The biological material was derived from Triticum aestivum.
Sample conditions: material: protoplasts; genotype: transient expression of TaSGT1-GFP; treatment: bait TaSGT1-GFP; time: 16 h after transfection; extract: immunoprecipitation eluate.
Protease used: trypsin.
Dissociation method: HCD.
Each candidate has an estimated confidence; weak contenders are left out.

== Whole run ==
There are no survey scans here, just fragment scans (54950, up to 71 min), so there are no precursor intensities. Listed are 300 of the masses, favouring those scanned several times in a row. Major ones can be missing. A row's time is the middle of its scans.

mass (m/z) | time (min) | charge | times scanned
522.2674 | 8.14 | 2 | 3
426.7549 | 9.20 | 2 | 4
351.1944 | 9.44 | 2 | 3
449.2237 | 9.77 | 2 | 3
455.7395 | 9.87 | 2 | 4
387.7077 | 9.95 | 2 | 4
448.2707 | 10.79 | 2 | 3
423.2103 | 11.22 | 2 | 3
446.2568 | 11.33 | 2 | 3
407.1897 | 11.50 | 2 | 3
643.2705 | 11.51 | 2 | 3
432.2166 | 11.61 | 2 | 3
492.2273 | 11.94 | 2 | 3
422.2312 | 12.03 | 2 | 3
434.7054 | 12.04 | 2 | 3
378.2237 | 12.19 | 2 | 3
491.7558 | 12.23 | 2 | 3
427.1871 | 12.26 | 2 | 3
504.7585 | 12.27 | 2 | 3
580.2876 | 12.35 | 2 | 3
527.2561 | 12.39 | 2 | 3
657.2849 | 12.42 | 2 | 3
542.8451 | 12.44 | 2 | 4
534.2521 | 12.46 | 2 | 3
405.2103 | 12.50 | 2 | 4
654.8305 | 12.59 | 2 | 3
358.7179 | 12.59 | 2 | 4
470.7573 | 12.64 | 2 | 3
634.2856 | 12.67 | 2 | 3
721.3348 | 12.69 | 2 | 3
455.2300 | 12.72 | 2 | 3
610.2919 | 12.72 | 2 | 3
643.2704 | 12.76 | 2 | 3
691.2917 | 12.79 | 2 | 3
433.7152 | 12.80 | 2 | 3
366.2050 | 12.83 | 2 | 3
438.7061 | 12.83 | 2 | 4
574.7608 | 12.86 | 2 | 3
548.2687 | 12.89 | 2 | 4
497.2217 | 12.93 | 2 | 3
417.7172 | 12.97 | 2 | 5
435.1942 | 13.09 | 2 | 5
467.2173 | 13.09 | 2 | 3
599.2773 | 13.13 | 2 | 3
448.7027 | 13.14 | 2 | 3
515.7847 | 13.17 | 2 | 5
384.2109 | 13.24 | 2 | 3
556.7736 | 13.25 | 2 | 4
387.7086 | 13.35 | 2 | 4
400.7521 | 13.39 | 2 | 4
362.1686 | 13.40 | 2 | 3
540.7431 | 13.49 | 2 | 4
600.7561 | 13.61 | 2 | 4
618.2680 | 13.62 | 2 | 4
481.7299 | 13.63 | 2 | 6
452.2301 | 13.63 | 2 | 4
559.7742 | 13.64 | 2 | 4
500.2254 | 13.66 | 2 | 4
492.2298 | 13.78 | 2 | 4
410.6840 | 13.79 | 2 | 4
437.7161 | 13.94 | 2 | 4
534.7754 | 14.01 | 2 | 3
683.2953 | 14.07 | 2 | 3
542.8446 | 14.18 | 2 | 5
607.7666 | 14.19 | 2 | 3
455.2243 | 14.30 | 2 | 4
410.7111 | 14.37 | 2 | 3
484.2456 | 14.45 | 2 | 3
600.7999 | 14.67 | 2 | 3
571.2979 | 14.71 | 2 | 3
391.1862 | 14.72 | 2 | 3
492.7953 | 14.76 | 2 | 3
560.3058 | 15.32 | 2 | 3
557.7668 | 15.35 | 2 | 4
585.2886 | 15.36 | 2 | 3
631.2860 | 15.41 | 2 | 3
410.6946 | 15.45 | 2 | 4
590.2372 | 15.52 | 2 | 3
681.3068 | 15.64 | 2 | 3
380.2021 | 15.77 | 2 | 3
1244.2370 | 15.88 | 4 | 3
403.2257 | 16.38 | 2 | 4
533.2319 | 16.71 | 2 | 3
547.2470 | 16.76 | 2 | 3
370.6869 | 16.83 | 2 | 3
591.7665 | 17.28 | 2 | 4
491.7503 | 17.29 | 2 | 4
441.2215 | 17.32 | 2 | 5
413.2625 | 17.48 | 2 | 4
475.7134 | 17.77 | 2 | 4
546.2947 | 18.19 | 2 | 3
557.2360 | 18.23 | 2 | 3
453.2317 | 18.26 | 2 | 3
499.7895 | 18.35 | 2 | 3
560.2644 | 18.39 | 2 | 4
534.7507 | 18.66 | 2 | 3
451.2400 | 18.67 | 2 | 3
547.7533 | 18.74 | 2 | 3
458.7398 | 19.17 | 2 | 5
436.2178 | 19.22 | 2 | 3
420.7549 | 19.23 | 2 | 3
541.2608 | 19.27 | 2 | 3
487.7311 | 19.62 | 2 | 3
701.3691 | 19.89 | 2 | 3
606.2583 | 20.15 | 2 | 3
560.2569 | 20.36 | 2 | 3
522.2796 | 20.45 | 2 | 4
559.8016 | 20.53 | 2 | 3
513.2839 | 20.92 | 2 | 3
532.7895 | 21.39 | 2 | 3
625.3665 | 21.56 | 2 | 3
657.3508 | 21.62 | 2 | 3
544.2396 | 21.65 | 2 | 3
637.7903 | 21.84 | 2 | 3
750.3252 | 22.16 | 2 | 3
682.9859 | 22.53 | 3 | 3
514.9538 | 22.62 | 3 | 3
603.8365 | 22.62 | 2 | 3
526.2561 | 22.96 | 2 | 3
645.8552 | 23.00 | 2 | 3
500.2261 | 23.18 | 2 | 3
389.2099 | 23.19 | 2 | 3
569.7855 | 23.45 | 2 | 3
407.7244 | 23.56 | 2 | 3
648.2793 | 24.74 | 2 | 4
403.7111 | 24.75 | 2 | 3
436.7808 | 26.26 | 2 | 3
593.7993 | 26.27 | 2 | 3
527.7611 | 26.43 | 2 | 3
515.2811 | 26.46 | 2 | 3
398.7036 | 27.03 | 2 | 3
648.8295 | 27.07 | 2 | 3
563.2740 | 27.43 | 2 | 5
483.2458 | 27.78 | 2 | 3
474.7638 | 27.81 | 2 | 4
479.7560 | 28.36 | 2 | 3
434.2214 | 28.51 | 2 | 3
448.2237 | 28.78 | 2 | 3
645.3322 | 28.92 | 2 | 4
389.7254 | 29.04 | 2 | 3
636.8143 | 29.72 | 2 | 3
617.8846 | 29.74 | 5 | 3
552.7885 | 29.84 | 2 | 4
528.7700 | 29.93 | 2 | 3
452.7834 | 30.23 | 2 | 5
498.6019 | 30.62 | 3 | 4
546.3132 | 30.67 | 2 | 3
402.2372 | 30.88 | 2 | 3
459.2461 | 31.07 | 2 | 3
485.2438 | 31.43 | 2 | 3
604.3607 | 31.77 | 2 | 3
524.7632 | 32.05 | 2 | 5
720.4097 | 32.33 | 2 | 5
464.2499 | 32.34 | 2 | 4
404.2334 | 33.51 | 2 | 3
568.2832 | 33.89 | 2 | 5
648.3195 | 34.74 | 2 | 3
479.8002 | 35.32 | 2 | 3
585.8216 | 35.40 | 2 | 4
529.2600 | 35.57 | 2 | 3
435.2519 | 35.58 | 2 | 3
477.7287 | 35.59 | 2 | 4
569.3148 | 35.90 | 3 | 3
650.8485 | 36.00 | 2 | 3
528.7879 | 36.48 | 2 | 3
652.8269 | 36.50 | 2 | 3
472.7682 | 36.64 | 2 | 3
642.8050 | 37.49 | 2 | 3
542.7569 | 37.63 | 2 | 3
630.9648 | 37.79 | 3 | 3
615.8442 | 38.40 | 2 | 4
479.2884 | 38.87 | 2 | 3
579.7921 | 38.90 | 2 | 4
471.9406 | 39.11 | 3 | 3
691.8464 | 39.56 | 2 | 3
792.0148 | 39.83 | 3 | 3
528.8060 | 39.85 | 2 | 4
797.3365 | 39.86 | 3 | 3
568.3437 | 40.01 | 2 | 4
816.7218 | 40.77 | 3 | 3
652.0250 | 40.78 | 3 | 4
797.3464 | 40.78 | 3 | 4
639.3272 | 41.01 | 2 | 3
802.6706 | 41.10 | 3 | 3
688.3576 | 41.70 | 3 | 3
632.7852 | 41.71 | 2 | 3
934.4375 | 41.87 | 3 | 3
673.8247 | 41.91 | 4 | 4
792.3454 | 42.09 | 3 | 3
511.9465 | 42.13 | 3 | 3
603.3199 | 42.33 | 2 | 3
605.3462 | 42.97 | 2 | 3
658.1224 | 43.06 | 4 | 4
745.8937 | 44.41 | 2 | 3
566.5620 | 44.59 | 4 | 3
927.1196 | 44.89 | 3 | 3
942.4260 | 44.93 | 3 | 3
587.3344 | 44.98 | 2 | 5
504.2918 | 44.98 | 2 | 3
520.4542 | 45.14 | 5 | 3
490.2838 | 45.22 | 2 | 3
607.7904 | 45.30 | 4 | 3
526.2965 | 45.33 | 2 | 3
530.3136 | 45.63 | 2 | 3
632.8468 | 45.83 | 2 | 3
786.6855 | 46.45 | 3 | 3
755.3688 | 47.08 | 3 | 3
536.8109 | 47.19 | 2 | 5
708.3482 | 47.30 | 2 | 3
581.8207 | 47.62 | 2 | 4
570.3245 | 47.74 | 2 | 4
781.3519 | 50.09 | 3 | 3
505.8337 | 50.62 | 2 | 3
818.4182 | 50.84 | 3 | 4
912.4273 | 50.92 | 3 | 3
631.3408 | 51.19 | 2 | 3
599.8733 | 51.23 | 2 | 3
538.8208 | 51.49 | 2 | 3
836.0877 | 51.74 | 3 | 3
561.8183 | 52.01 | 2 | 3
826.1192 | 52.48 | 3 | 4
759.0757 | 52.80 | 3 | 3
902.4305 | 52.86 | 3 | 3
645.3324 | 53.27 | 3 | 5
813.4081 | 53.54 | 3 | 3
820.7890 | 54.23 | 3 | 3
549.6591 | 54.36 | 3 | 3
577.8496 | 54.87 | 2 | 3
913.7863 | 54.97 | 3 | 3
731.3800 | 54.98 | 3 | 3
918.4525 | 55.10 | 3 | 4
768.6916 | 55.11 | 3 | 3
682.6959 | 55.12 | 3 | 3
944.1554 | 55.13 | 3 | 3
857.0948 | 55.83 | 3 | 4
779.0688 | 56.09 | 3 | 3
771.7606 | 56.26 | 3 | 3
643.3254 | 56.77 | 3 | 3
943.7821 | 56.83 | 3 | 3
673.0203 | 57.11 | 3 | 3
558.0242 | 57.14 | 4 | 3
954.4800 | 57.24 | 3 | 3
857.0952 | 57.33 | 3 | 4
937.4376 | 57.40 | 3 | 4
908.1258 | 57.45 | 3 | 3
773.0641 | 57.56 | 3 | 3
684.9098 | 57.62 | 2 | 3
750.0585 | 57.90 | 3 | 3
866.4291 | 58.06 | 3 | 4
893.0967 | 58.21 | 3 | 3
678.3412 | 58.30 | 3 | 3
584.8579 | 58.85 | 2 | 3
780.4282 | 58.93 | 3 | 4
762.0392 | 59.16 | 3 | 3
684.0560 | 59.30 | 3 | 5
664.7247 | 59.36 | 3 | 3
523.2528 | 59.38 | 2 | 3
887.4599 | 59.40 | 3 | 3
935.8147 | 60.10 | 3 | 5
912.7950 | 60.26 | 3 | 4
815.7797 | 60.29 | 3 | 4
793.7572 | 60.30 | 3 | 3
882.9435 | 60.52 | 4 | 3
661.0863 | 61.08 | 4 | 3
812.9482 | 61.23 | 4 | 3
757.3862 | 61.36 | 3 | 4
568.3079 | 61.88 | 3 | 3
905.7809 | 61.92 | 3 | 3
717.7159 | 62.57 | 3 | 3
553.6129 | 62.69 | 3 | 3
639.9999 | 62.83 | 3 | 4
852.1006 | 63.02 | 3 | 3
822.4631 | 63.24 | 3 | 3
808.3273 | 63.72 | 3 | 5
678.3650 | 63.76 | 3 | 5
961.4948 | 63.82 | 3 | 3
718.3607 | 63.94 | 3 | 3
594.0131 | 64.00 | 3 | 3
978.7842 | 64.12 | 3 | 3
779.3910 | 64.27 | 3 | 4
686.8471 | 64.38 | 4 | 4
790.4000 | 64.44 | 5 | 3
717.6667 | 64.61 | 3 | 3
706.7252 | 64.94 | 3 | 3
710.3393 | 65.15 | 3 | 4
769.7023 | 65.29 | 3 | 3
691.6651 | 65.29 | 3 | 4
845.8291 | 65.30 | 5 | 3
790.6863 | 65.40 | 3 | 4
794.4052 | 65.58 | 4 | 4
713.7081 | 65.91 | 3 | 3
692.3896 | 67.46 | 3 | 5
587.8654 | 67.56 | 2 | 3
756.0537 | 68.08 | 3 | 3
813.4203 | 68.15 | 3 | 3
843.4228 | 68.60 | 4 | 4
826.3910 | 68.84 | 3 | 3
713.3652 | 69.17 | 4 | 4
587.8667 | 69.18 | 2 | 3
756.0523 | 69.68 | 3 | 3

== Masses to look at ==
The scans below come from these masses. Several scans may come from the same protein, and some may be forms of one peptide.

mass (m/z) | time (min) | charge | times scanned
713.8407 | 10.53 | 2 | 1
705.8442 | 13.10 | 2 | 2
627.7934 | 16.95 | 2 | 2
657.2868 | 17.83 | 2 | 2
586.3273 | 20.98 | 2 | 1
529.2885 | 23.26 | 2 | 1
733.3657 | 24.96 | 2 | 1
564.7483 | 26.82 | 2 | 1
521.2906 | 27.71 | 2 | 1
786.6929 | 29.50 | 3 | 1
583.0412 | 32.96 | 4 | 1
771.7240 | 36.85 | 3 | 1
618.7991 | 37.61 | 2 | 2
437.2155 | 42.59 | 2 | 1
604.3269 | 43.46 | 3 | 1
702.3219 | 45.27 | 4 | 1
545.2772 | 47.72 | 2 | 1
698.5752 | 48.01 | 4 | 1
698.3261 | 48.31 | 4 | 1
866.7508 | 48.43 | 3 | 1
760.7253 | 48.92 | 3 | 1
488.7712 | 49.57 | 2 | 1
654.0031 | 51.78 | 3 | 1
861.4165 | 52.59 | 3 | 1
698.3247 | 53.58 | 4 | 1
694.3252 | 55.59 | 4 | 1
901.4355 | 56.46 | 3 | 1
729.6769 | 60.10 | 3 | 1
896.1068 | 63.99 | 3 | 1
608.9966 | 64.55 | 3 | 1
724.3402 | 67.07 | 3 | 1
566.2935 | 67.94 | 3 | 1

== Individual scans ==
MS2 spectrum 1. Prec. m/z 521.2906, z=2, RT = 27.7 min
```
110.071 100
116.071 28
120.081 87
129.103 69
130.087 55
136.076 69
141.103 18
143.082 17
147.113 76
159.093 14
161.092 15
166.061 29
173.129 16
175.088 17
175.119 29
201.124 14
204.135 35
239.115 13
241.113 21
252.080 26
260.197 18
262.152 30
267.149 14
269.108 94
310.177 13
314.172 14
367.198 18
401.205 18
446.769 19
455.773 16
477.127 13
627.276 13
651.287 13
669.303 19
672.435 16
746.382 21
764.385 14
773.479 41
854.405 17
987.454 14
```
Fragment ions: 110.071 is H immonium | 269.108 is b2 | 147.113 is y1 | 129.103 is y1-H2O | 130.087 is y1-NH3 | 773.479 is y7 | 241.113 is a2 | 669.303 is b6 | 446.769 is y8-H2O^2+ | 401.205 is internal TVAE | 260.197 is y2 | 173.129 is internal TV-CO | 672.435 is y6 | 455.773 is y8^2+ | 764.385 is b7-H2O | 314.172 is internal AEL | 201.124 is internal TV | 239.115 is internal HT
Rank 1: MHTVAELIK
Match confidence: confident, 99%

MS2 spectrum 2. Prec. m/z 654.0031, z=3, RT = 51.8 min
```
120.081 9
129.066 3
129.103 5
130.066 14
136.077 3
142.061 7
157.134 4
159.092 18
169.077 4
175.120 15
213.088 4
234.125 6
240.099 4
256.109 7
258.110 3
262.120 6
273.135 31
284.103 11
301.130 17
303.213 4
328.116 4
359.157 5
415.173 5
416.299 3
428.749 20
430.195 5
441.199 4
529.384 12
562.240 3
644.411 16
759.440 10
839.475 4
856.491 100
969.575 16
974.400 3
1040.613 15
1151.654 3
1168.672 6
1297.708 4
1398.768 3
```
Fragment ions: 856.491 is y7 | 273.135 is a2 | 428.749 is y7^2+ | 159.092 is W immonium | 301.130 is b2 | 644.411 is y5 | 969.575 is y8 | 1040.613 is y9 | 175.120 is y1 | 529.384 is y4 | 284.103 is b2-NH3 | 759.440 is y6 | 120.081 is F immonium | 234.125 is internal NF-CO | 262.120 is internal NF | 1168.672 is y10 | 359.157 is internal TEQ | 415.173 is b3 | 430.195 is internal TEQA | 328.116 is internal PDD | 441.199 is internal LPDD | 240.099 is internal EQ-H2O | 1297.708 is y11 | 213.088 is internal PD | 303.213 is y2 | 258.110 is internal EQ | 562.240 is b4 | 1398.768 is y12 | 1151.654 is y10-NH3 | 974.400 is b8-NH3 | 416.299 is y3
Rank 1: NWNFTEQALPDDLIKR
Match confidence: confident, 99%

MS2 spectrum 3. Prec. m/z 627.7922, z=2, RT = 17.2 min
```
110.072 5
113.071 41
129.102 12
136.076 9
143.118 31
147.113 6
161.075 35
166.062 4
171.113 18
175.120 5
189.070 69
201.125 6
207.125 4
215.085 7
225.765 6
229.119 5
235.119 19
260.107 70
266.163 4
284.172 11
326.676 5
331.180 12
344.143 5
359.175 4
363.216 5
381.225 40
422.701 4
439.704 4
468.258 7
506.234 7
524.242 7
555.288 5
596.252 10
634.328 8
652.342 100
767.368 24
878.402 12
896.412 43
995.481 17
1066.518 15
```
Fragment ions: 652.342 is y6 | 260.107 is b3 | 189.070 is b2 | 896.412 is y8 | 381.225 is y3 | 161.075 is a2 | 143.118 is internal AV-CO | 767.368 is y7 | 235.119 is internal PH | 171.113 is internal AV | 995.481 is y9 | 1066.518 is y10 | 878.402 is y8-H2O | 129.102 is y1-H2O | 331.180 is a4 | 284.172 is y2 | 634.328 is y6-H2O | 468.258 is y4 | 506.234 is internal PSSPH | 147.113 is y1 | 201.125 is internal VE-CO | 363.216 is y3-H2O | 555.288 is y5 | 110.072 is H immonium | 326.676 is y6^2+ | 229.119 is internal VE | 344.143 is internal VED | 359.175 is b4 | 207.125 is internal PH-CO | 439.704 is y8-H2O^2+ | 266.163 is y2-H2O
Rank 1: GMAVEDPSSPHK
Match confidence: confident, 99%

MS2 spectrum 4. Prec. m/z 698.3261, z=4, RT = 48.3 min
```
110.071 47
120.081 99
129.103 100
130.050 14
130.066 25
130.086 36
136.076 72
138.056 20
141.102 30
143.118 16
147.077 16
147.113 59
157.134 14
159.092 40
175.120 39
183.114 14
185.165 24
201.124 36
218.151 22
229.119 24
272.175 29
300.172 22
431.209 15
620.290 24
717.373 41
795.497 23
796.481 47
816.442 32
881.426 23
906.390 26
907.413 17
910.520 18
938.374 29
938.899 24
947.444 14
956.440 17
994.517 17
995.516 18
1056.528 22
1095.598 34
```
Fragment ions: 129.103 is y1-H2O | 120.081 is F immonium | 147.113 is y1 | 717.373 is b6 | 159.092 is W immonium | 201.124 is y2-NH3 | 130.086 is y1-NH3 | 816.442 is b7 | 620.290 is y6 | 218.151 is y2 | 431.209 is internal PFW
Rank 1: TGKPFWVVSEDMERDVFM(+15.99)SADEAK
Match confidence: likely, 75%
Other contenders: TGKPFWVVSEDM(+15.99)ERDVFMSADEAK (unlikely, 15%)
Localization is not certain.

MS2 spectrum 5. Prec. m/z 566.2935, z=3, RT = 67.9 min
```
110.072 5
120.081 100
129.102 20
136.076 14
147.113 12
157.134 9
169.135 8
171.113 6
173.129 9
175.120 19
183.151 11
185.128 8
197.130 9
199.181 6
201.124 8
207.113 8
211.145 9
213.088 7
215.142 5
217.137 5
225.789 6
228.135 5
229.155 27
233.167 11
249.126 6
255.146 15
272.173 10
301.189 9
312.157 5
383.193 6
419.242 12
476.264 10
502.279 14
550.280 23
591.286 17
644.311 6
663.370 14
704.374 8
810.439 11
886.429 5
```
Fragment ions: no ion series assigned
Rank 1: unidentified

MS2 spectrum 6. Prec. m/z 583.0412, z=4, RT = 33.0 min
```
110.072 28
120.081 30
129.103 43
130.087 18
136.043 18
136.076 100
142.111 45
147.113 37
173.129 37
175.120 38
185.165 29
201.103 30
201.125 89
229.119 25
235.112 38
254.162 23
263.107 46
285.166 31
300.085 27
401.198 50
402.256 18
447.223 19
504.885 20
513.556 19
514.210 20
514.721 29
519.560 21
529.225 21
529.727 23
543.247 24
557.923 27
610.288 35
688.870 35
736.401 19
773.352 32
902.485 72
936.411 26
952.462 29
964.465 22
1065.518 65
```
Fragment ions: 136.076 is Y immonium | 401.198 is b3 | 129.103 is y1-H2O | 147.113 is y1 | 201.103 is b3^2+ | 254.162 is b2 | 130.087 is y1-NH3
Rank 1: RPM(+15.99)PVPGSEEYALLERDPEK
Match confidence: possible, 60%

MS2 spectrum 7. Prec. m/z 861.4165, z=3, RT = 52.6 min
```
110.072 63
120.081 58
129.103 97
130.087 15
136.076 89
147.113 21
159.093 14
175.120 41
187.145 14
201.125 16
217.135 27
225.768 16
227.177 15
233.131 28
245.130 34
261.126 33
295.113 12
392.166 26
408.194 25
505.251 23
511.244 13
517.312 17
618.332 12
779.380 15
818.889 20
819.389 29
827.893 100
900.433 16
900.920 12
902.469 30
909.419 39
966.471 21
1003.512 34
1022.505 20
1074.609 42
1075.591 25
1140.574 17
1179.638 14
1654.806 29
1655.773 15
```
Fragment ions: 827.893 is y16^2+ | 136.076 is Y immonium | 110.072 is H immonium | 120.081 is F immonium | 175.120 is y1 | 909.419 is y17^2+ | 245.130 is b2 | 1003.512 is y10 | 261.126 is internal PY | 902.469 is y9 | 1654.806 is y16 | 819.389 is y16-NH3^2+ | 233.131 is internal PY-CO | 217.135 is a2 | 392.166 is internal PYM | 408.194 is b3 | 505.251 is internal PYML | 1022.505 is y19^2+ | 818.889 is y16-H2O^2+ | 1140.574 is y11 | 517.312 is y5 | 900.433 is y17-H2O^2+ | 779.380 is y15^2+ | 227.177 is internal LL | 900.920 is y17-NH3^2+ | 618.332 is internal PYMLL | 295.113 is internal YM
Rank 1: FPYMLLYPNTSDHTGQAEGLTAR
Match confidence: confident, 99%

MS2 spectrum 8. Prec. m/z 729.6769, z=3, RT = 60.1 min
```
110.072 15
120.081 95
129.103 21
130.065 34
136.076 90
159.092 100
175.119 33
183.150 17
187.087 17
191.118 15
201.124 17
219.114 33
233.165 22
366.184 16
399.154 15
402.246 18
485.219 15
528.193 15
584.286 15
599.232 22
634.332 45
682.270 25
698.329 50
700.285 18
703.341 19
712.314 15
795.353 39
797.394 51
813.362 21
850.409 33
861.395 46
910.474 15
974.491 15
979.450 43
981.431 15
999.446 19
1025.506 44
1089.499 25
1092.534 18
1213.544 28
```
Fragment ions: 159.092 is W immonium | 136.076 is Y immonium | 797.394 is y6-CH4SO | 698.329 is y5 | 861.395 is y6 | 634.332 is y5-CH4SO | 1025.506 is y8-CH4SO | 795.353 is b8-H2O | 175.119 is y1 | 1213.544 is b11 | 1089.499 is y8 | 599.232 is internal PGDEEA | 813.362 is b8 | 999.446 is b9 | 183.150 is a2 | 528.193 is internal PGDEE | 712.314 is b7 | 910.474 is y7-CH4SO | 584.286 is y4 | 399.154 is internal PGDE | 981.431 is b9-H2O | 974.491 is y7 | 485.219 is y3
Rank 1: IPGDEEATWVDLYNVM(+15.99)YR
Match confidence: confident, 99%

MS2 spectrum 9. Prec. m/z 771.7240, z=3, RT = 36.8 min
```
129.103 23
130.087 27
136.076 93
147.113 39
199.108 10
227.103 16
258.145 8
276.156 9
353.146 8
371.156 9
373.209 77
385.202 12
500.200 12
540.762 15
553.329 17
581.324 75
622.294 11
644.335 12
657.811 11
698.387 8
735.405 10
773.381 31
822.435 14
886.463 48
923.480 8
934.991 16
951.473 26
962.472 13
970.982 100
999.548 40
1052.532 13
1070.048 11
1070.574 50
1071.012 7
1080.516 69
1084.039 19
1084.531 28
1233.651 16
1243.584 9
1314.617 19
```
Fragment ions: 970.982 is b17^2+ | 136.076 is Y immonium | 373.209 is y3 | 581.324 is b5 | 1080.516 is b10 | 886.463 is y7 | 999.548 is y8 | 147.113 is y1 | 773.381 is y6 | 1084.531 is b19^2+ M+1 | 130.087 is y1-NH3 | 951.473 is b9 | 129.103 is y1-H2O | 1084.039 is b19^2+ | 1314.617 is b12 | 553.329 is a5 | 227.103 is internal PE | 1233.651 is y10 | 540.762 is b10^2+ | 822.435 is b8 | 962.472 is b17-NH3^2+ | 500.200 is internal PGSEE | 385.202 is b3 | 644.335 is y5 | 622.294 is b11^2+ | 657.811 is b12^2+ | 199.108 is internal PE-CO | 735.405 is b7 | 371.156 is internal PGSE | 1243.584 is b11 | 276.156 is y2 | 258.145 is y2-H2O | 923.480 is a9
Rank 1: RPMPVPGSEEYALLERDPEK
Match confidence: confident, 99%

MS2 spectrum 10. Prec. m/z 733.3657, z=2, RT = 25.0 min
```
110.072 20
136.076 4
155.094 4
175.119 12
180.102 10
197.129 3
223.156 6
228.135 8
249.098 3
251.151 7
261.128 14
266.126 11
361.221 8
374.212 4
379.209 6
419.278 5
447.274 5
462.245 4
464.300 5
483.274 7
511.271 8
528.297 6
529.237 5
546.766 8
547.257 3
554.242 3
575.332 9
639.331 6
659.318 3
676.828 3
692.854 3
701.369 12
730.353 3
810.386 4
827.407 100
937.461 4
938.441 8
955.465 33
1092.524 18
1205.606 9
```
Fragment ions: 827.407 is y7 | 955.465 is y8 | 110.072 is H immonium | 1092.524 is y9 | 261.128 is b2 | 175.119 is y1 | 701.369 is precursor-CH4SO^2+ | 266.126 is internal HQ | 1205.606 is y10 | 575.332 is b5-CH4SO | 546.766 is y9^2+ | 938.441 is y8-NH3 | 511.271 is b4 | 251.151 is internal LH | 483.274 is a4 | 639.331 is b5 | 379.209 is internal LHQ | 223.156 is internal LH-CO | 447.274 is b4-CH4SO | 136.076 is Y immonium | 374.212 is b3 | 810.386 is y7-NH3 | 937.461 is y8-H2O | 659.318 is y5 | 197.129 is b2-CH4SO | 730.353 is y6 | 676.828 is y11^2+
Rank 1: IM(+15.99)LHQPASAYYR
Match confidence: confident, 99%

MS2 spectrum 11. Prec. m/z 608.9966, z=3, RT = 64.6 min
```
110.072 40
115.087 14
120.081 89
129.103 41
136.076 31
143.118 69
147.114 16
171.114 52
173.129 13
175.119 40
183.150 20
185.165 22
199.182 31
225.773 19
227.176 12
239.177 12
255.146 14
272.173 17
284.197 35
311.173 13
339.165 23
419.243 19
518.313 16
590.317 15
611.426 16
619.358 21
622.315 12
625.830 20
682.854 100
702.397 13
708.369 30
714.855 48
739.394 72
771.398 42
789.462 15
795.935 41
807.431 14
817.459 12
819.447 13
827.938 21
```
Fragment ions: 682.854 is y13-CH4SO^2+ | 120.081 is F immonium | 739.394 is y14-CH4SO^2+ | 143.118 is a2 | 171.114 is b2 | 714.855 is y13^2+ | 771.398 is y14^2+ | 795.935 is y15-CH4SO^2+ | 175.119 is y1 | 284.197 is b3 | 199.182 is internal LL-CO | 827.938 is y15^2+ | 619.358 is y5 | 419.243 is y3 | 272.173 is y2 | 518.313 is y4 | 590.317 is y11-CH4SO^2+ | 255.146 is y2-NH3 | 702.397 is y6-CH4SO | 622.315 is y11^2+ | 227.176 is internal LL
Rank 1: GLLINAGGVIEM(+15.99)TVFPR + a sodium ion in place of a proton (+21.982 Da) (site open)
Match confidence: probable, 90%

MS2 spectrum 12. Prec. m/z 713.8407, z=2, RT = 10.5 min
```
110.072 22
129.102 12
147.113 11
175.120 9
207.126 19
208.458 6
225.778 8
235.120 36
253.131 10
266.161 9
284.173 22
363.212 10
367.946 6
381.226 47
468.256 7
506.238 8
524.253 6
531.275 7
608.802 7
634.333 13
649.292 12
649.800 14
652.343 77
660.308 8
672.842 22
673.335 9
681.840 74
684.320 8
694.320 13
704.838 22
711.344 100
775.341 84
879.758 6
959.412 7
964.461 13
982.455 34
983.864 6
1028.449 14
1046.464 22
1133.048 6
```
Relative to scan 3, this peptide measures about 172.10 Da heavier. Recurring here: scan 3's y1, y2, y3, y4 and y6. Shifted by that mass: that scan's b4 to 531.275 (b5 here).
Fragment ions: 711.344 is b7-CH4SO | 775.341 is b7 | 652.343 is y6 | 681.840 is precursor-CH4SO^2+ | 381.226 is y3 | 235.120 is internal PH | 982.455 is b10-CH4SO | 110.072 is H immonium | 284.173 is y2 | 1046.464 is b10 | 704.838 is precursor-H2O^2+ | 207.126 is internal PH-CO | 1028.449 is b10-H2O | 634.333 is y6-H2O | 129.102 is y1-H2O | 147.113 is y1 | 363.212 is y3-H2O | 266.161 is y2-H2O | 660.308 is b6 | 506.238 is internal PSSPH | 959.412 is b9 | 531.275 is b5 | 468.256 is y4
Rank 1: RGM(+15.99)AVEDPSSPHK
Match confidence: confident, 99%

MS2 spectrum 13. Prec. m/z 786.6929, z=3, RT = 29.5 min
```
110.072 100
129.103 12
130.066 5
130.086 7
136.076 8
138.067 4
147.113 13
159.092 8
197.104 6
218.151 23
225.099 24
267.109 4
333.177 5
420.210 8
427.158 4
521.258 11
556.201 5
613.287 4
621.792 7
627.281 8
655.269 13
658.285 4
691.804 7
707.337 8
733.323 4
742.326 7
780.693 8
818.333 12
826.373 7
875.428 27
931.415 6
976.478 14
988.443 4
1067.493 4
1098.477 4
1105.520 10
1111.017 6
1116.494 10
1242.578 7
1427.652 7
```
Fragment ions: 110.072 is H immonium | 875.428 is y8 | 225.099 is b2 | 218.151 is y2 | 976.478 is y9 | 147.113 is y1 | 655.269 is b6 | 129.103 is y1-H2O | 818.333 is b7 | 521.258 is y5 | 1116.494 is b10 | 1105.520 is y10 | 780.693 is precursor-H2O^3+ | 159.092 is W immonium | 420.210 is y4 | 627.281 is b11^2+ | 136.076 is Y immonium | 707.337 is y6 | 691.804 is b12^2+ | 742.326 is b13^2+ | 1242.578 is y11 | 1427.652 is y13 | 130.086 is y1-NH3 | 621.792 is y11^2+ | 826.373 is b15^2+ | 931.415 is b8 | 197.104 is a2 | 1111.017 is y20^2+ | 556.201 is b5 | 333.177 is y3 | 658.285 is internal PAWTSD | 427.158 is b4 | 267.109 is internal HE | 988.443 is b9 | 1067.493 is y19^2+ | 733.323 is b13-H2O^2+
Rank 1: HSSDEVYLGQHETPAWTSDAK
Match confidence: confident, 99%

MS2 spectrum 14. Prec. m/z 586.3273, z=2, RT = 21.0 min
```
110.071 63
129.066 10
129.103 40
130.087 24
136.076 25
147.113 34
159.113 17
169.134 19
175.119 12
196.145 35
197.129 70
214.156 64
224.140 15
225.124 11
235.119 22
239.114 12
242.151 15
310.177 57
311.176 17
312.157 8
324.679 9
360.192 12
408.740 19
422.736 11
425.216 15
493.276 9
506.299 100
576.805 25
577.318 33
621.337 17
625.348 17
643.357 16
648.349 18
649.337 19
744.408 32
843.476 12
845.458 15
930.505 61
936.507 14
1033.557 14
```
Fragment ions: 506.299 is y4 | 197.129 is internal PV | 214.156 is a2 | 110.071 is H immonium | 930.505 is y8 | 310.177 is y2 | 129.103 is y1-H2O | 147.113 is y1 | 577.318 is precursor-H2O^2+ | 744.408 is y6 | 136.076 is Y immonium | 130.087 is y1-NH3 | 235.119 is internal HP | 169.134 is internal PV-CO | 649.337 is b6-NH3 | 648.349 is b6-H2O | 311.176 is b3-H2O | 643.357 is y5 | 425.216 is internal SVTH | 224.140 is b2-H2O | 242.151 is b2 | 845.458 is b8-NH3 | 843.476 is y7 | 239.114 is internal TH | 360.192 is internal PVY | 225.124 is b2-NH3 | 422.736 is b8-H2O^2+ | 324.679 is b6-H2O^2+ | 312.157 is b3-NH3
Rank 1: QLSVTHPVYK
Match confidence: confident, 99%

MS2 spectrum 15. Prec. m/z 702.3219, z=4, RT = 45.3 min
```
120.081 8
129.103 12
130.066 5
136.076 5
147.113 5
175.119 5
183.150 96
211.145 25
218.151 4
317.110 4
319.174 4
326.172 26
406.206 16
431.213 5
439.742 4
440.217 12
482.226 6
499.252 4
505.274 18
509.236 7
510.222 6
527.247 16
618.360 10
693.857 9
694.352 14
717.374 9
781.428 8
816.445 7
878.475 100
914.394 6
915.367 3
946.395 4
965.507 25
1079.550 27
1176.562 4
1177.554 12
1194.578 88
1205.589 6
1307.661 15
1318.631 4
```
Fragment ions: 129.103 is y1-H2O | 717.374 is b6 | 120.081 is F immonium | 816.445 is b7 | 914.394 is y8 | 147.113 is y1 | 946.395 is y16^2+ | 218.151 is y2
Rank 1: TGKPFWVVSEDM(+15.99)ERDVFM(+15.99)SADEAK
Match confidence: probable, 90%

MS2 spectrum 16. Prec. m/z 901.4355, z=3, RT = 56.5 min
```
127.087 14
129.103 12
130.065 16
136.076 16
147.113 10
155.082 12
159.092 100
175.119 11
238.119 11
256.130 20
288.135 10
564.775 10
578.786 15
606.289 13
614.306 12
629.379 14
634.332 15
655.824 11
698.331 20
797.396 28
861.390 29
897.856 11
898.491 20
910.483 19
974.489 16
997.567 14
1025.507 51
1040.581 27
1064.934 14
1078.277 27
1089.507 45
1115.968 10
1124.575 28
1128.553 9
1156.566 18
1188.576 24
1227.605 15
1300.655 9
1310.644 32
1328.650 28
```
Against scan 8, this peptide measures about 515.28 Da heavier. The peaks in common include that scan's y1, y5, y6, y7 and y8. Moved by the same mass: that scan's b7 to 1227.605 (b11 here), b8 to 1328.650 (b12 here).
Fragment ions: 159.092 is W immonium | 1025.507 is y8-CH4SO | 1089.507 is y8 | 1310.644 is b12-H2O | 861.390 is y6 | 797.396 is y6-CH4SO | 1328.650 is b12 | 1124.575 is y9-CH4SO | 1188.576 is y9 | 698.331 is y5 | 910.483 is y7-CH4SO | 1156.566 is b10 | 136.076 is Y immonium | 974.489 is y7 | 634.332 is y5-CH4SO | 1227.605 is b11 | 578.786 is b10^2+ | 629.379 is b5 | 127.087 is internal PG-CO | 155.082 is internal PG | 614.306 is b11^2+ | 655.824 is b12-H2O^2+ | 175.119 is y1 | 288.135 is internal TW | 1300.655 is a12
Rank 1: VPYRIPGDEEATWVDLYNVM(+15.99)YR
Match confidence: confident, 99%

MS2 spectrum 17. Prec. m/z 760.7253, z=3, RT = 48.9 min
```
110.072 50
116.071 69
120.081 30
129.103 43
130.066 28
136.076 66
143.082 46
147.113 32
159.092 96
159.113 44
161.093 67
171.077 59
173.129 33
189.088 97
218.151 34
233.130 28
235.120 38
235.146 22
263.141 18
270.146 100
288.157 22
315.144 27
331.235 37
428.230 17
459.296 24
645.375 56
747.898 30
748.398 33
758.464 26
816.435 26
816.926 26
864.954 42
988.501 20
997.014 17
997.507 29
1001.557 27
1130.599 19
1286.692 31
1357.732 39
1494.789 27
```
Fragment ions: 270.146 is b3-H2O | 189.088 is b2 | 159.092 is W immonium | 161.093 is a2 | 136.076 is Y immonium | 171.077 is b2-H2O | 645.375 is y5 | 110.072 is H immonium | 129.103 is y1-H2O | 864.954 is y15^2+ | 1357.732 is y12 | 235.120 is internal PH | 331.235 is y3 | 218.151 is y2 | 748.398 is y13^2+ M+1 | 147.113 is y1 | 1286.692 is y11 | 747.898 is y13^2+ | 997.507 is y17^2+ M+1 | 1494.789 is y13 | 315.144 is internal WQ | 1001.557 is y8 | 758.464 is y6 | 816.435 is y14^2+ | 459.296 is y4 | 235.146 is internal VY-CO | 288.157 is b3 | 988.501 is y17-NH3^2+ | 1130.599 is y9 | 263.141 is internal VY | 997.014 is y17^2+ | 428.230 is internal IWQ
Rank 1: STVYTPHHAGVEGWIWQLAK
Match confidence: confident, 99%

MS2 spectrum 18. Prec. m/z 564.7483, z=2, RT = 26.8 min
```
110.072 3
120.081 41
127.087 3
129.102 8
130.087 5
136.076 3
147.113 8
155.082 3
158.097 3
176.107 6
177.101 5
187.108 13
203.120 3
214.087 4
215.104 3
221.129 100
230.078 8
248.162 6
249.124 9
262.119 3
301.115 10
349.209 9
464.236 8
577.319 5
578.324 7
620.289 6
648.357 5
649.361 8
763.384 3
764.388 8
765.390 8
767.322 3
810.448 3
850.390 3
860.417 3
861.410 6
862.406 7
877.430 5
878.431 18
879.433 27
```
Fragment ions: 120.081 is F immonium | 187.108 is a2 | 129.102 is y1-H2O | 147.113 is y1 | 620.289 is y6 | 130.087 is y1-NH3 | 850.390 is y8-CH4SO | 215.104 is b2 | 767.322 is y7
Rank 1: DVFM(+15.99)SADEAK
Match confidence: probable, 90%
Likely also present: TFNDALDTTK (2+, m/z 563.27): 248.162 is y2 | 249.124 is b2 | 349.209 is y3 | 464.236 is y4 | 577.319 is y5 | 648.357 is y6 | 763.384 is y7 | 877.430 is y8

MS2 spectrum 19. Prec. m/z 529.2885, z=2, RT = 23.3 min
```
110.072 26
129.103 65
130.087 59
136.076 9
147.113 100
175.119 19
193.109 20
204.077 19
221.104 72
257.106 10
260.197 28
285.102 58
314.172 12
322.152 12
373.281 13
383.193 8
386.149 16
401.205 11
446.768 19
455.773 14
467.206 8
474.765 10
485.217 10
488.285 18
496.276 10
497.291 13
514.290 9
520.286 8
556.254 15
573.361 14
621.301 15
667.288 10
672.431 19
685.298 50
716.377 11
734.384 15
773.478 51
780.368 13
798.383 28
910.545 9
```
Relative to scan 1, this peptide measures about 16.00 Da heavier. The peaks in common include that scan's y1, y2, y6, y7 and y8^2+. Shifted by that mass: that scan's b2 to 285.102, b6 to 685.298.
Fragment ions: 147.113 is y1 | 221.104 is b2-CH4SO | 129.103 is y1-H2O | 130.087 is y1-NH3 | 285.102 is b2 | 773.478 is y7 | 685.298 is b6 | 798.383 is b7 | 260.197 is y2 | 110.072 is H immonium | 446.768 is y8-H2O^2+ | 672.431 is y6 | 386.149 is b3 | 734.384 is b7-CH4SO | 556.254 is b5 | 621.301 is b6-CH4SO | 573.361 is y5 | 455.773 is y8^2+ | 497.291 is precursor-CH4SO^2+ | 373.281 is y3 | 780.368 is b7-H2O | 322.152 is b3-CH4SO | 314.172 is internal AEL | 401.205 is internal TVAE | 667.288 is b6-H2O | 485.217 is b4 | 257.106 is a2 | 910.545 is y8 | 467.206 is b4-H2O | 520.286 is precursor-H2O^2+
Rank 1: M(+15.99)HTVAELIK
Match confidence: confident, 99%

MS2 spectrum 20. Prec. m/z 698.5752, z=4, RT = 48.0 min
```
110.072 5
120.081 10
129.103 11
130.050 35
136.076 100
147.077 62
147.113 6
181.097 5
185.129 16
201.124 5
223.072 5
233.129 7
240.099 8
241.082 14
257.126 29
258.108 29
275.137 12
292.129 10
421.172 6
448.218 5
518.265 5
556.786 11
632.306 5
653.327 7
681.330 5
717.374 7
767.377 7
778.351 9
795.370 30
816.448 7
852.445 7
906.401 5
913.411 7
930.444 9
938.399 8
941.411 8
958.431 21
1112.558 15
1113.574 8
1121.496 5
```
Fragment ions: 129.103 is y1-H2O | 120.081 is F immonium | 930.444 is b16-NH3^2+ | 938.399 is y16^2+ | 1113.574 is b10-H2O | 717.374 is b6 | 816.448 is b7 | 147.113 is y1 | 1121.496 is y19-H2O^2+ | 201.124 is y2-NH3
Rank 1: TGKPFWVVSEDMERDVFM(+15.99)SADEAK selected as M+1
Match confidence: possible, 50%
Other contenders: TGKPFWVVSEDM(+15.99)ERDVFMSADEAK selected as M+1 (unlikely, 10%)
Localization is not certain.

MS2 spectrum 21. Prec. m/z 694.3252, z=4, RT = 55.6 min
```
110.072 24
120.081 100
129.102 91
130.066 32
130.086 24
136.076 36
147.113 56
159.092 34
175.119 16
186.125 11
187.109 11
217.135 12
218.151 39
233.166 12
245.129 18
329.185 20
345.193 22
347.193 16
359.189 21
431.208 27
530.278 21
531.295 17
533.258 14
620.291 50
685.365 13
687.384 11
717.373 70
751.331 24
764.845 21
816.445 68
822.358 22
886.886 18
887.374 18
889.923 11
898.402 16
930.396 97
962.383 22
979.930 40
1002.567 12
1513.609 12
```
Against scan 15, the neutral mass is about 31.99 Da lighter. The peaks in common include scan 15's b6, b7, y1 and y2. Shifted by that mass, divided by the ion's charge: scan 15's y16^2+ to 930.396.
Fragment ions: 120.081 is F immonium | 930.396 is y16^2+ | 129.102 is y1-H2O | 717.373 is b6 | 816.445 is b7 | 147.113 is y1 | 620.291 is y6 | 979.930 is y17^2+ | 218.151 is y2 | 159.092 is W immonium | 431.208 is internal PFW | 751.331 is y7 | 130.086 is y1-NH3 | 822.358 is y14^2+ | 359.189 is b6^2+ | 764.845 is y13^2+ | 530.278 is internal PFWV | 329.185 is y3-H2O | 886.886 is y15^2+ | 245.129 is internal PF | 531.295 is b5 | 347.193 is y3 | 898.402 is y8 | 533.258 is y5 | 217.135 is internal PF-CO | 186.125 is internal GK | 187.109 is internal VS
Rank 1: TGKPFWVVSEDMERDVFMSADEAK
Match confidence: confident, 99%

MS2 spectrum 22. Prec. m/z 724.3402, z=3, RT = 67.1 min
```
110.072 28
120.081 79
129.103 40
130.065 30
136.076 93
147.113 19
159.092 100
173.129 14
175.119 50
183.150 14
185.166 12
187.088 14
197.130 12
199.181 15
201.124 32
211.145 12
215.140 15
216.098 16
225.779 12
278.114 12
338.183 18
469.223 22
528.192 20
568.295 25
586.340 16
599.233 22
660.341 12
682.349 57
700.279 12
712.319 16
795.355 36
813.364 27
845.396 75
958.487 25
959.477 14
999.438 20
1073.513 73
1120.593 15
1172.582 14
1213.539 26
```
Against scan 8, the neutral mass is about 16.01 Da lighter. Recurring here: that scan's b7, b8, b9, b11 and y1. Shifted by that mass: scan 8's y6 to 845.396, y7 to 958.487, y8 to 1073.513.
Fragment ions: 159.092 is W immonium | 136.076 is Y immonium | 845.396 is y6 | 1073.513 is y8 | 175.119 is y1 | 795.355 is b8-H2O | 813.364 is b8 | 1213.539 is b11 | 568.295 is y4 | 958.487 is y7 | 469.223 is y3 | 599.233 is internal PGDEEA | 999.438 is b9 | 528.192 is internal PGDEE | 338.183 is y2 | 712.319 is b7 | 183.150 is a2 | 1172.582 is y9 | 211.145 is b2 | 278.114 is internal YN
Rank 1: IPGDEEATWVDLYNVMYR
Match confidence: confident, 99%

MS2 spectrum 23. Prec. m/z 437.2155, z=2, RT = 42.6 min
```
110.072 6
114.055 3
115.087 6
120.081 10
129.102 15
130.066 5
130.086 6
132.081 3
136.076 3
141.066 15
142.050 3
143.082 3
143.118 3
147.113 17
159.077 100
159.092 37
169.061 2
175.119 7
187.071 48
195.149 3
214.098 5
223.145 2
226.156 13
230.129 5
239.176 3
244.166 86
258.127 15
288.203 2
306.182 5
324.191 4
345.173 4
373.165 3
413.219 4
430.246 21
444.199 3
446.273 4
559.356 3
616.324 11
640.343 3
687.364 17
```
Fragment ions: 159.077 is a2 | 244.166 is y2 | 187.071 is b2 | 159.092 is W immonium | 430.246 is y3 | 147.113 is y1 | 687.364 is y5 | 129.102 is y1-H2O | 258.127 is internal AW | 226.156 is y2-H2O | 616.324 is y4 | 130.086 is y1-NH3 | 115.087 is internal AA-CO | 230.129 is internal AW-CO | 413.219 is y3-NH3 | 345.173 is internal WW-CO | 373.165 is internal WW | 143.082 is internal AA | 169.061 is b2-H2O
Rank 1: DAAWWPK
Match confidence: confident, 98%

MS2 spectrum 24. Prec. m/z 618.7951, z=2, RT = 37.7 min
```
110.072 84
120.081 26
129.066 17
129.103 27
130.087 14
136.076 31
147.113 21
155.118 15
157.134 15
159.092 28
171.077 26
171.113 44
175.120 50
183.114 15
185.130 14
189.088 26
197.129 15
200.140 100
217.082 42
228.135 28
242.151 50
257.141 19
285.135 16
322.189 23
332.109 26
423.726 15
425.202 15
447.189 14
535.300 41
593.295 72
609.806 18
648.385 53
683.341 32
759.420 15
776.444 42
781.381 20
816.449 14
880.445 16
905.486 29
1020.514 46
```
Fragment ions: 648.385 is y5 | 175.120 is y1 | 1020.514 is y8 | 217.082 is b2 | 776.444 is y6 | 535.300 is y4 | 905.486 is y7 | 332.109 is b3 | 189.088 is a2 | 120.081 is F immonium | 322.189 is y2 | 759.420 is y6-NH3
Rank 1: TDDEQLNVFR
Match confidence: confident, 99%

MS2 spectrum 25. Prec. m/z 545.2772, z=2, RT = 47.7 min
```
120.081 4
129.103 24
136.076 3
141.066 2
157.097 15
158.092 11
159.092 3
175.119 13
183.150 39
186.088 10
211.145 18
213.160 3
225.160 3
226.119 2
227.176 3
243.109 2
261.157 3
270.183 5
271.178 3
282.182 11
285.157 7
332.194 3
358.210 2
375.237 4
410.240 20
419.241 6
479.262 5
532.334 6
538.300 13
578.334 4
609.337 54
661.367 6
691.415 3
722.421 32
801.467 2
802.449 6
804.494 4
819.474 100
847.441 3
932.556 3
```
Fragment ions: 175.119 is y1 | 158.092 is y1-NH3 | 661.367 is y5 | 419.241 is y3 | 120.081 is F immonium | 847.441 is y6 | 159.092 is W immonium | 243.109 is b3
Rank 1: AGNWELPFR
Match confidence: probable, 90%
Likely also present: NAVLLVFANK (2+, m/z 544.83): 186.088 is b2 | 261.157 is y2 | 285.157 is b3 | 332.194 is y3 | 479.262 is y4 | 578.334 is y5 | 691.415 is y6 | 804.494 is y7

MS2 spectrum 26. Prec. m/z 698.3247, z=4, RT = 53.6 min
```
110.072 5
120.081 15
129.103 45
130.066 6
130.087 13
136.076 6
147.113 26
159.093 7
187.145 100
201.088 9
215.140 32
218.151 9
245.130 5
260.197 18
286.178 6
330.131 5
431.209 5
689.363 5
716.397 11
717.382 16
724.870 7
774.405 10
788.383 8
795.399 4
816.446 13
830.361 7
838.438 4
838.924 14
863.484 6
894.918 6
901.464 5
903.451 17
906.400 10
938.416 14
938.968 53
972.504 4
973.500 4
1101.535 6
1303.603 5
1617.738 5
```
Compared with scan 15, the neutral mass is about 15.99 Da lighter. Shared peaks include that scan's b6, b7, y1 and y2.
Fragment ions: 938.968 is b16^2+ | 129.103 is y1-H2O | 147.113 is y1 | 717.382 is b6 | 120.081 is F immonium | 130.087 is y1-NH3 | 816.446 is b7 | 218.151 is y2 | 159.093 is W immonium | 830.361 is y14^2+
Rank 1: TGKPFWVVSEDMERDVFM(+15.99)SADEAK
Match confidence: possible, 55%

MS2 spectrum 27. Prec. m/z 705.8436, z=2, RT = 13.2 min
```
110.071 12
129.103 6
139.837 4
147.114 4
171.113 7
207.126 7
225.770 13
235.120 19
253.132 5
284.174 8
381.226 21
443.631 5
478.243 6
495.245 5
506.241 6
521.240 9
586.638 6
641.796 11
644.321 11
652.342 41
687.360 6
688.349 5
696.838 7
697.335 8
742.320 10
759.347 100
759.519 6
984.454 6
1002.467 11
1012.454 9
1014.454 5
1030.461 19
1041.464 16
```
Against scan 12, the neutral mass is about 15.99 Da lighter. Shared peaks include scan 12's y1, y2, y3 and y6. Moved by the same mass: scan 12's b6 to 644.321, b7 to 759.347, b10 to 1030.461.
Fragment ions: 759.347 is b7 | 652.342 is y6 | 381.226 is y3 | 1030.461 is b10 | 235.120 is internal PH | 110.071 is H immonium | 1002.467 is a10 | 644.321 is b6 | 742.320 is b7-NH3 | 1012.454 is b10-H2O | 284.174 is y2 | 697.335 is precursor-NH3^2+ | 696.838 is precursor-H2O^2+ | 171.113 is internal AV | 207.126 is internal PH-CO | 506.241 is internal PSSPH | 129.103 is y1-H2O | 147.114 is y1
Rank 1: RGMAVEDPSSPHK
Match confidence: probable, 90%

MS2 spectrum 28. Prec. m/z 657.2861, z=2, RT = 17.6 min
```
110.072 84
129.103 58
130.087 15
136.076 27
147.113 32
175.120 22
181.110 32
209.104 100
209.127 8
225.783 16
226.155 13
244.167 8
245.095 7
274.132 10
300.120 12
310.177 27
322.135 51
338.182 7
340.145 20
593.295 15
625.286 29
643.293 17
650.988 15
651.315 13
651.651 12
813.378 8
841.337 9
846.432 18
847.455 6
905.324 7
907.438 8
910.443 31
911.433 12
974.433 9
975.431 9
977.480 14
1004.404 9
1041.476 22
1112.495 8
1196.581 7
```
Fragment ions: 209.104 is b2 | 110.072 is H immonium | 129.103 is y1-H2O | 322.135 is b3-H2O | 147.113 is y1 | 181.110 is a2 | 625.286 is precursor-CH4SO^2+ | 136.076 is Y immonium | 310.177 is y2 | 1041.476 is y9-CH4SO | 340.145 is b3 | 130.087 is y1-NH3 | 975.431 is y8 M+1 | 974.433 is y8 | 841.337 is b8-CH4SO | 1004.404 is b9 | 813.378 is y7-CH4SO | 245.095 is internal PM(+15.99)
Rank 1: HAMPM(+15.99)SSM(+15.99)VYK
Match confidence: confident, 99%

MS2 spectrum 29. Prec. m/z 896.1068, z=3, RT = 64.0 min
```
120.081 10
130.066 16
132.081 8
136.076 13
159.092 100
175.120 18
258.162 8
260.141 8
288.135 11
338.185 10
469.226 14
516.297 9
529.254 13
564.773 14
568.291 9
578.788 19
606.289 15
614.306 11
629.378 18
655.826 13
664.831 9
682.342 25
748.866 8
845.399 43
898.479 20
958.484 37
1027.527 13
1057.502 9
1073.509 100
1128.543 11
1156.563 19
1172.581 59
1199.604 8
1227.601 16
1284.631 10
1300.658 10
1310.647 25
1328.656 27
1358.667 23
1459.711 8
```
Compared with scan 16, the neutral mass is about 15.99 Da lighter. The peaks in common include that scan's b5, b10, b10^2+, b11, b11^2+, b12 and y1. Moved by the same mass: that scan's y5 to 682.342, y6 to 845.399, y7 to 958.484, y8 to 1073.509, y9 to 1172.581.
Fragment ions: 1073.509 is y8 | 159.092 is W immonium | 1172.581 is y9 | 845.399 is y6 | 958.484 is y7 | 1328.656 is b12 | 1310.647 is b12-H2O | 682.342 is y5 | 1358.667 is y10 | 898.479 is b8 | 1156.563 is b10 | 578.788 is b10^2+ | 629.378 is b5 | 175.120 is y1 | 1227.601 is b11 | 469.226 is y3 | 136.076 is Y immonium | 655.826 is b12-H2O^2+ | 1027.527 is b9 | 288.135 is internal TW | 614.306 is b11^2+ | 338.185 is y2 | 1300.658 is a12 | 516.297 is b4 | 664.831 is b12^2+ | 568.291 is y4 | 1459.711 is y11 | 260.141 is internal TW-CO | 748.866 is b13-H2O^2+ | 1199.604 is a11
Rank 1: VPYRIPGDEEATWVDLYNVMYR
Match confidence: confident, 99%

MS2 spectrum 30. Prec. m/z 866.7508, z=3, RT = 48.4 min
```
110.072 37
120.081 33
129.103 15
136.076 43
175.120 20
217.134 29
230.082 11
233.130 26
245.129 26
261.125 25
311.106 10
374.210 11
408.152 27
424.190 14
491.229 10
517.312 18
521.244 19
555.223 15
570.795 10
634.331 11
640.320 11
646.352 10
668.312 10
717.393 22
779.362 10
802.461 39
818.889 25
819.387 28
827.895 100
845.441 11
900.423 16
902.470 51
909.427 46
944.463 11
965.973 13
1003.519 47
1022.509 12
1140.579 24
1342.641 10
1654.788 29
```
Compared with scan 7, this peptide measures about 16.00 Da heavier. The peaks in common include that scan's y9, y10, y11, y15^2+, y16, y16^2+, y17^2+ and y19^2+.
Fragment ions: 827.895 is y16^2+ | 902.470 is y9 | 1003.519 is y10 | 909.427 is y17^2+ | 136.076 is Y immonium | 110.072 is H immonium | 120.081 is F immonium | 1654.788 is y16 | 217.134 is a2 | 819.387 is y16-NH3^2+ | 233.130 is internal PY-CO | 245.129 is b2 | 818.889 is y16-H2O^2+ | 261.125 is internal PY | 1140.579 is y11 | 717.393 is y7 | 175.120 is y1 | 521.244 is internal PYM(+15.99)L | 517.312 is y5 | 900.423 is y17-H2O^2+ | 555.223 is b4 | 424.190 is internal YM(+15.99)L | 965.973 is y18^2+ | 1022.509 is y19^2+ | 634.331 is internal PYM(+15.99)LL | 374.210 is internal M(+15.99)LL | 845.441 is y8 | 944.463 is b7 | 640.320 is a5 | 491.229 is b4-CH4SO | 779.362 is y15^2+ | 311.106 is internal YM(+15.99) | 570.795 is y11^2+ | 1342.641 is y13 | 668.312 is b5 | 646.352 is y6
Rank 1: FPYM(+15.99)LLYPNTSDHTGQAEGLTAR
Match confidence: confident, 99%

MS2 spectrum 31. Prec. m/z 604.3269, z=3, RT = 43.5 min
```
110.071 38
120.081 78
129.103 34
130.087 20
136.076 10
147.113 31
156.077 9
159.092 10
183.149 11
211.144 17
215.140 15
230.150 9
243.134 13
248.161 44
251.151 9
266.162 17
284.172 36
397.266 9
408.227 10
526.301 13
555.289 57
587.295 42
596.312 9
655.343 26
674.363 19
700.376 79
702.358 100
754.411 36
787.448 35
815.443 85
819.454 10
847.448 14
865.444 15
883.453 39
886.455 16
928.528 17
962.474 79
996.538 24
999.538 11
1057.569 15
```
Fragment ions: 702.358 is b6 | 815.443 is b7 | 120.081 is F immonium | 555.289 is b5 | 883.453 is y7 | 110.071 is H immonium | 284.172 is y2 | 754.411 is y6 | 787.448 is a7 | 129.103 is y1-H2O | 147.113 is y1 | 655.343 is y5 | 996.538 is y8 | 130.087 is y1-NH3 | 674.363 is a6 | 266.162 is y2-H2O | 928.528 is b8 | 865.444 is y7-H2O | 1057.569 is b9 | 215.140 is internal LE-CO | 243.134 is internal LE | 526.301 is y4 | 408.227 is b7^2+ | 251.151 is internal LH
Rank 1: ARTPEFLLEVEELHK
Match confidence: confident, 99%

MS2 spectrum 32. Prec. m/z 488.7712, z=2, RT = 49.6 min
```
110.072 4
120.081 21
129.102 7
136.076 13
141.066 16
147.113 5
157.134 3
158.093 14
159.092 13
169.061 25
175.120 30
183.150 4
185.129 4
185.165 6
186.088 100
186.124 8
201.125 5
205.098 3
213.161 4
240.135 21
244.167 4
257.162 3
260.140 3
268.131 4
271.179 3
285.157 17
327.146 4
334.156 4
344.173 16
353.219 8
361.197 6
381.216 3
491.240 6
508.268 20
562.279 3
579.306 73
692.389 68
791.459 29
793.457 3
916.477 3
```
Fragment ions: 186.088 is b2 | 579.306 is y4 | 692.389 is y5 | 175.120 is y1 | 791.459 is y6 | 169.061 is b2-NH3 | 120.081 is F immonium | 508.268 is y3 | 285.157 is b3 | 344.173 is y2-NH3 | 158.093 is a2 | 159.092 is W immonium | 361.197 is y2 | 185.165 is internal VL-CO | 491.240 is y3-NH3 | 334.156 is internal FW | 268.131 is b3-NH3 | 213.161 is internal VL | 185.129 is internal LA | 257.162 is a3 | 157.134 is internal LA-CO | 562.279 is y4-NH3 | 381.216 is b4-NH3
Rank 1: ANVLAFWR
Match confidence: confident, 99%

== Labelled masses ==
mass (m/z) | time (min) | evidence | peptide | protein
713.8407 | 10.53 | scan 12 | RGM(+15.99)AVEDPSSPHK | Lipoxygenase (A0A9R1KNS5)
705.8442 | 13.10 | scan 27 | RGMAVEDPSSPHK | Lipoxygenase (A0A9R1KNS5)
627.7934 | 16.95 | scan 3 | GMAVEDPSSPHK | Lipoxygenase (A0A9R1KNS5)
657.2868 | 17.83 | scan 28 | HAMPM(+15.99)SSM(+15.99)VYK | Lipoxygenase (A0A9R1KNS5)
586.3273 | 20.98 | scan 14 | QLSVTHPVYK | Lipoxygenase (A0A9R1KNS5)
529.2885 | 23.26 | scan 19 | M(+15.99)HTVAELIK | Lipoxygenase (A0A9R1KNS5)
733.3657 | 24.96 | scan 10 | IM(+15.99)LHQPASAYYR | clpP
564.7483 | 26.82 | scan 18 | DVFM(+15.99)SADEAK | clpP
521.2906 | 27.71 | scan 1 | MHTVAELIK | Lipoxygenase (A0A9R1KNS5)
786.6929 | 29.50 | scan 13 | HSSDEVYLGQHETPAWTSDAK | Lipoxygenase (A0A9R1KNS5)
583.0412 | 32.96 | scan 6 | RPM(+15.99)PVPGSEEYALLERDPEK (uncertain) | Lipoxygenase (A0A9R1KNS5), if the peptide is right
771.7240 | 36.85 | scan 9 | RPMPVPGSEEYALLERDPEK | Lipoxygenase (A0A9R1KNS5)
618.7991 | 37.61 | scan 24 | TDDEQLNVFR | glycine--tRNA ligase (A0A9R1ETY1)
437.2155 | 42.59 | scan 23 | DAAWWPK | Lipoxygenase (A0A9R1KNS5)
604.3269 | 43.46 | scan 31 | ARTPEFLLEVEELHK | clpP
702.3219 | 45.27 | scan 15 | TGKPFWVVSEDM(+15.99)ERDVFM(+15.99)SADEAK | clpP
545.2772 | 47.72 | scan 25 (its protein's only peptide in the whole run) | AGNWELPFR | F-box associated domain-containing protein (A0A077RR33) (rests on one peptide)
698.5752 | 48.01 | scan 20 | TGKPFWVVSEDMERDVFM(+15.99)SADEAK selected as M+1 (only a guess) | clpP, if the peptide is right
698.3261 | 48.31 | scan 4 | TGKPFWVVSEDMERDVFM(+15.99)SADEAK (site uncertain) | clpP
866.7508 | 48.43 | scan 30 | FPYM(+15.99)LLYPNTSDHTGQAEGLTAR | Lipoxygenase (A0A9R1KNS5)
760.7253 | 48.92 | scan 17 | STVYTPHHAGVEGWIWQLAK | Lipoxygenase (A0A9R1KNS5)
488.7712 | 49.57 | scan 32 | ANVLAFWR | glycine--tRNA ligase (A0A9R1ETY1)
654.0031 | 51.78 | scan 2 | NWNFTEQALPDDLIKR | Lipoxygenase (A0A9R1KNS5)
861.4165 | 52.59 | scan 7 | FPYMLLYPNTSDHTGQAEGLTAR | Lipoxygenase (A0A9R1KNS5)
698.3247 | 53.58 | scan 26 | TGKPFWVVSEDMERDVFM(+15.99)SADEAK (uncertain) | clpP, if the peptide is right
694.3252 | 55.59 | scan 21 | TGKPFWVVSEDMERDVFMSADEAK | clpP
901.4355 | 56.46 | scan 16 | VPYRIPGDEEATWVDLYNVM(+15.99)YR | clpP
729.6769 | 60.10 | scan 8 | IPGDEEATWVDLYNVM(+15.99)YR | clpP
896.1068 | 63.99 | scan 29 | VPYRIPGDEEATWVDLYNVMYR | clpP
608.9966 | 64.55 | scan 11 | GLLINAGGVIEM(+15.99)TVFPR and a sodium ion in place of a proton (+21.982 Da), position not fixed by the fragments | Lipoxygenase (A0A9R1KNS5)
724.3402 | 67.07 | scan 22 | IPGDEEATWVDLYNVMYR | clpP
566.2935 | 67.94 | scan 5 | no label | -

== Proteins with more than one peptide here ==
- Scans 1, 2, 3, 7, 9, 11, 12, 13, 14, 17, 19, 23, 27, 28 and 30: 12 peptides of Lipoxygenase (CFC21_067570, A0A9R1KNS5). These scans cover residues 484-503, 537-546, 564-580, 582-620, 682-697, 733-752, 777-797 and 834-856 of its 864 residues. Scan 6 may belong here too.
- Scans 4, 8, 10, 15, 16, 18, 21, 22, 29 and 31: 6 peptides of ATP-dependent Clp protease proteolytic subunit (clpP, P24064). These scans cover residues 8-29, 123-149 and 162-185 of its 216 residues. Scans 20 and 26 may belong here too.
- Scans 24 and 32: 2 peptides of glycine--tRNA ligase (CFC21_029976, A0A9R1ETY1). These scans cover residues 86-93 and 530-539 of its 666 residues.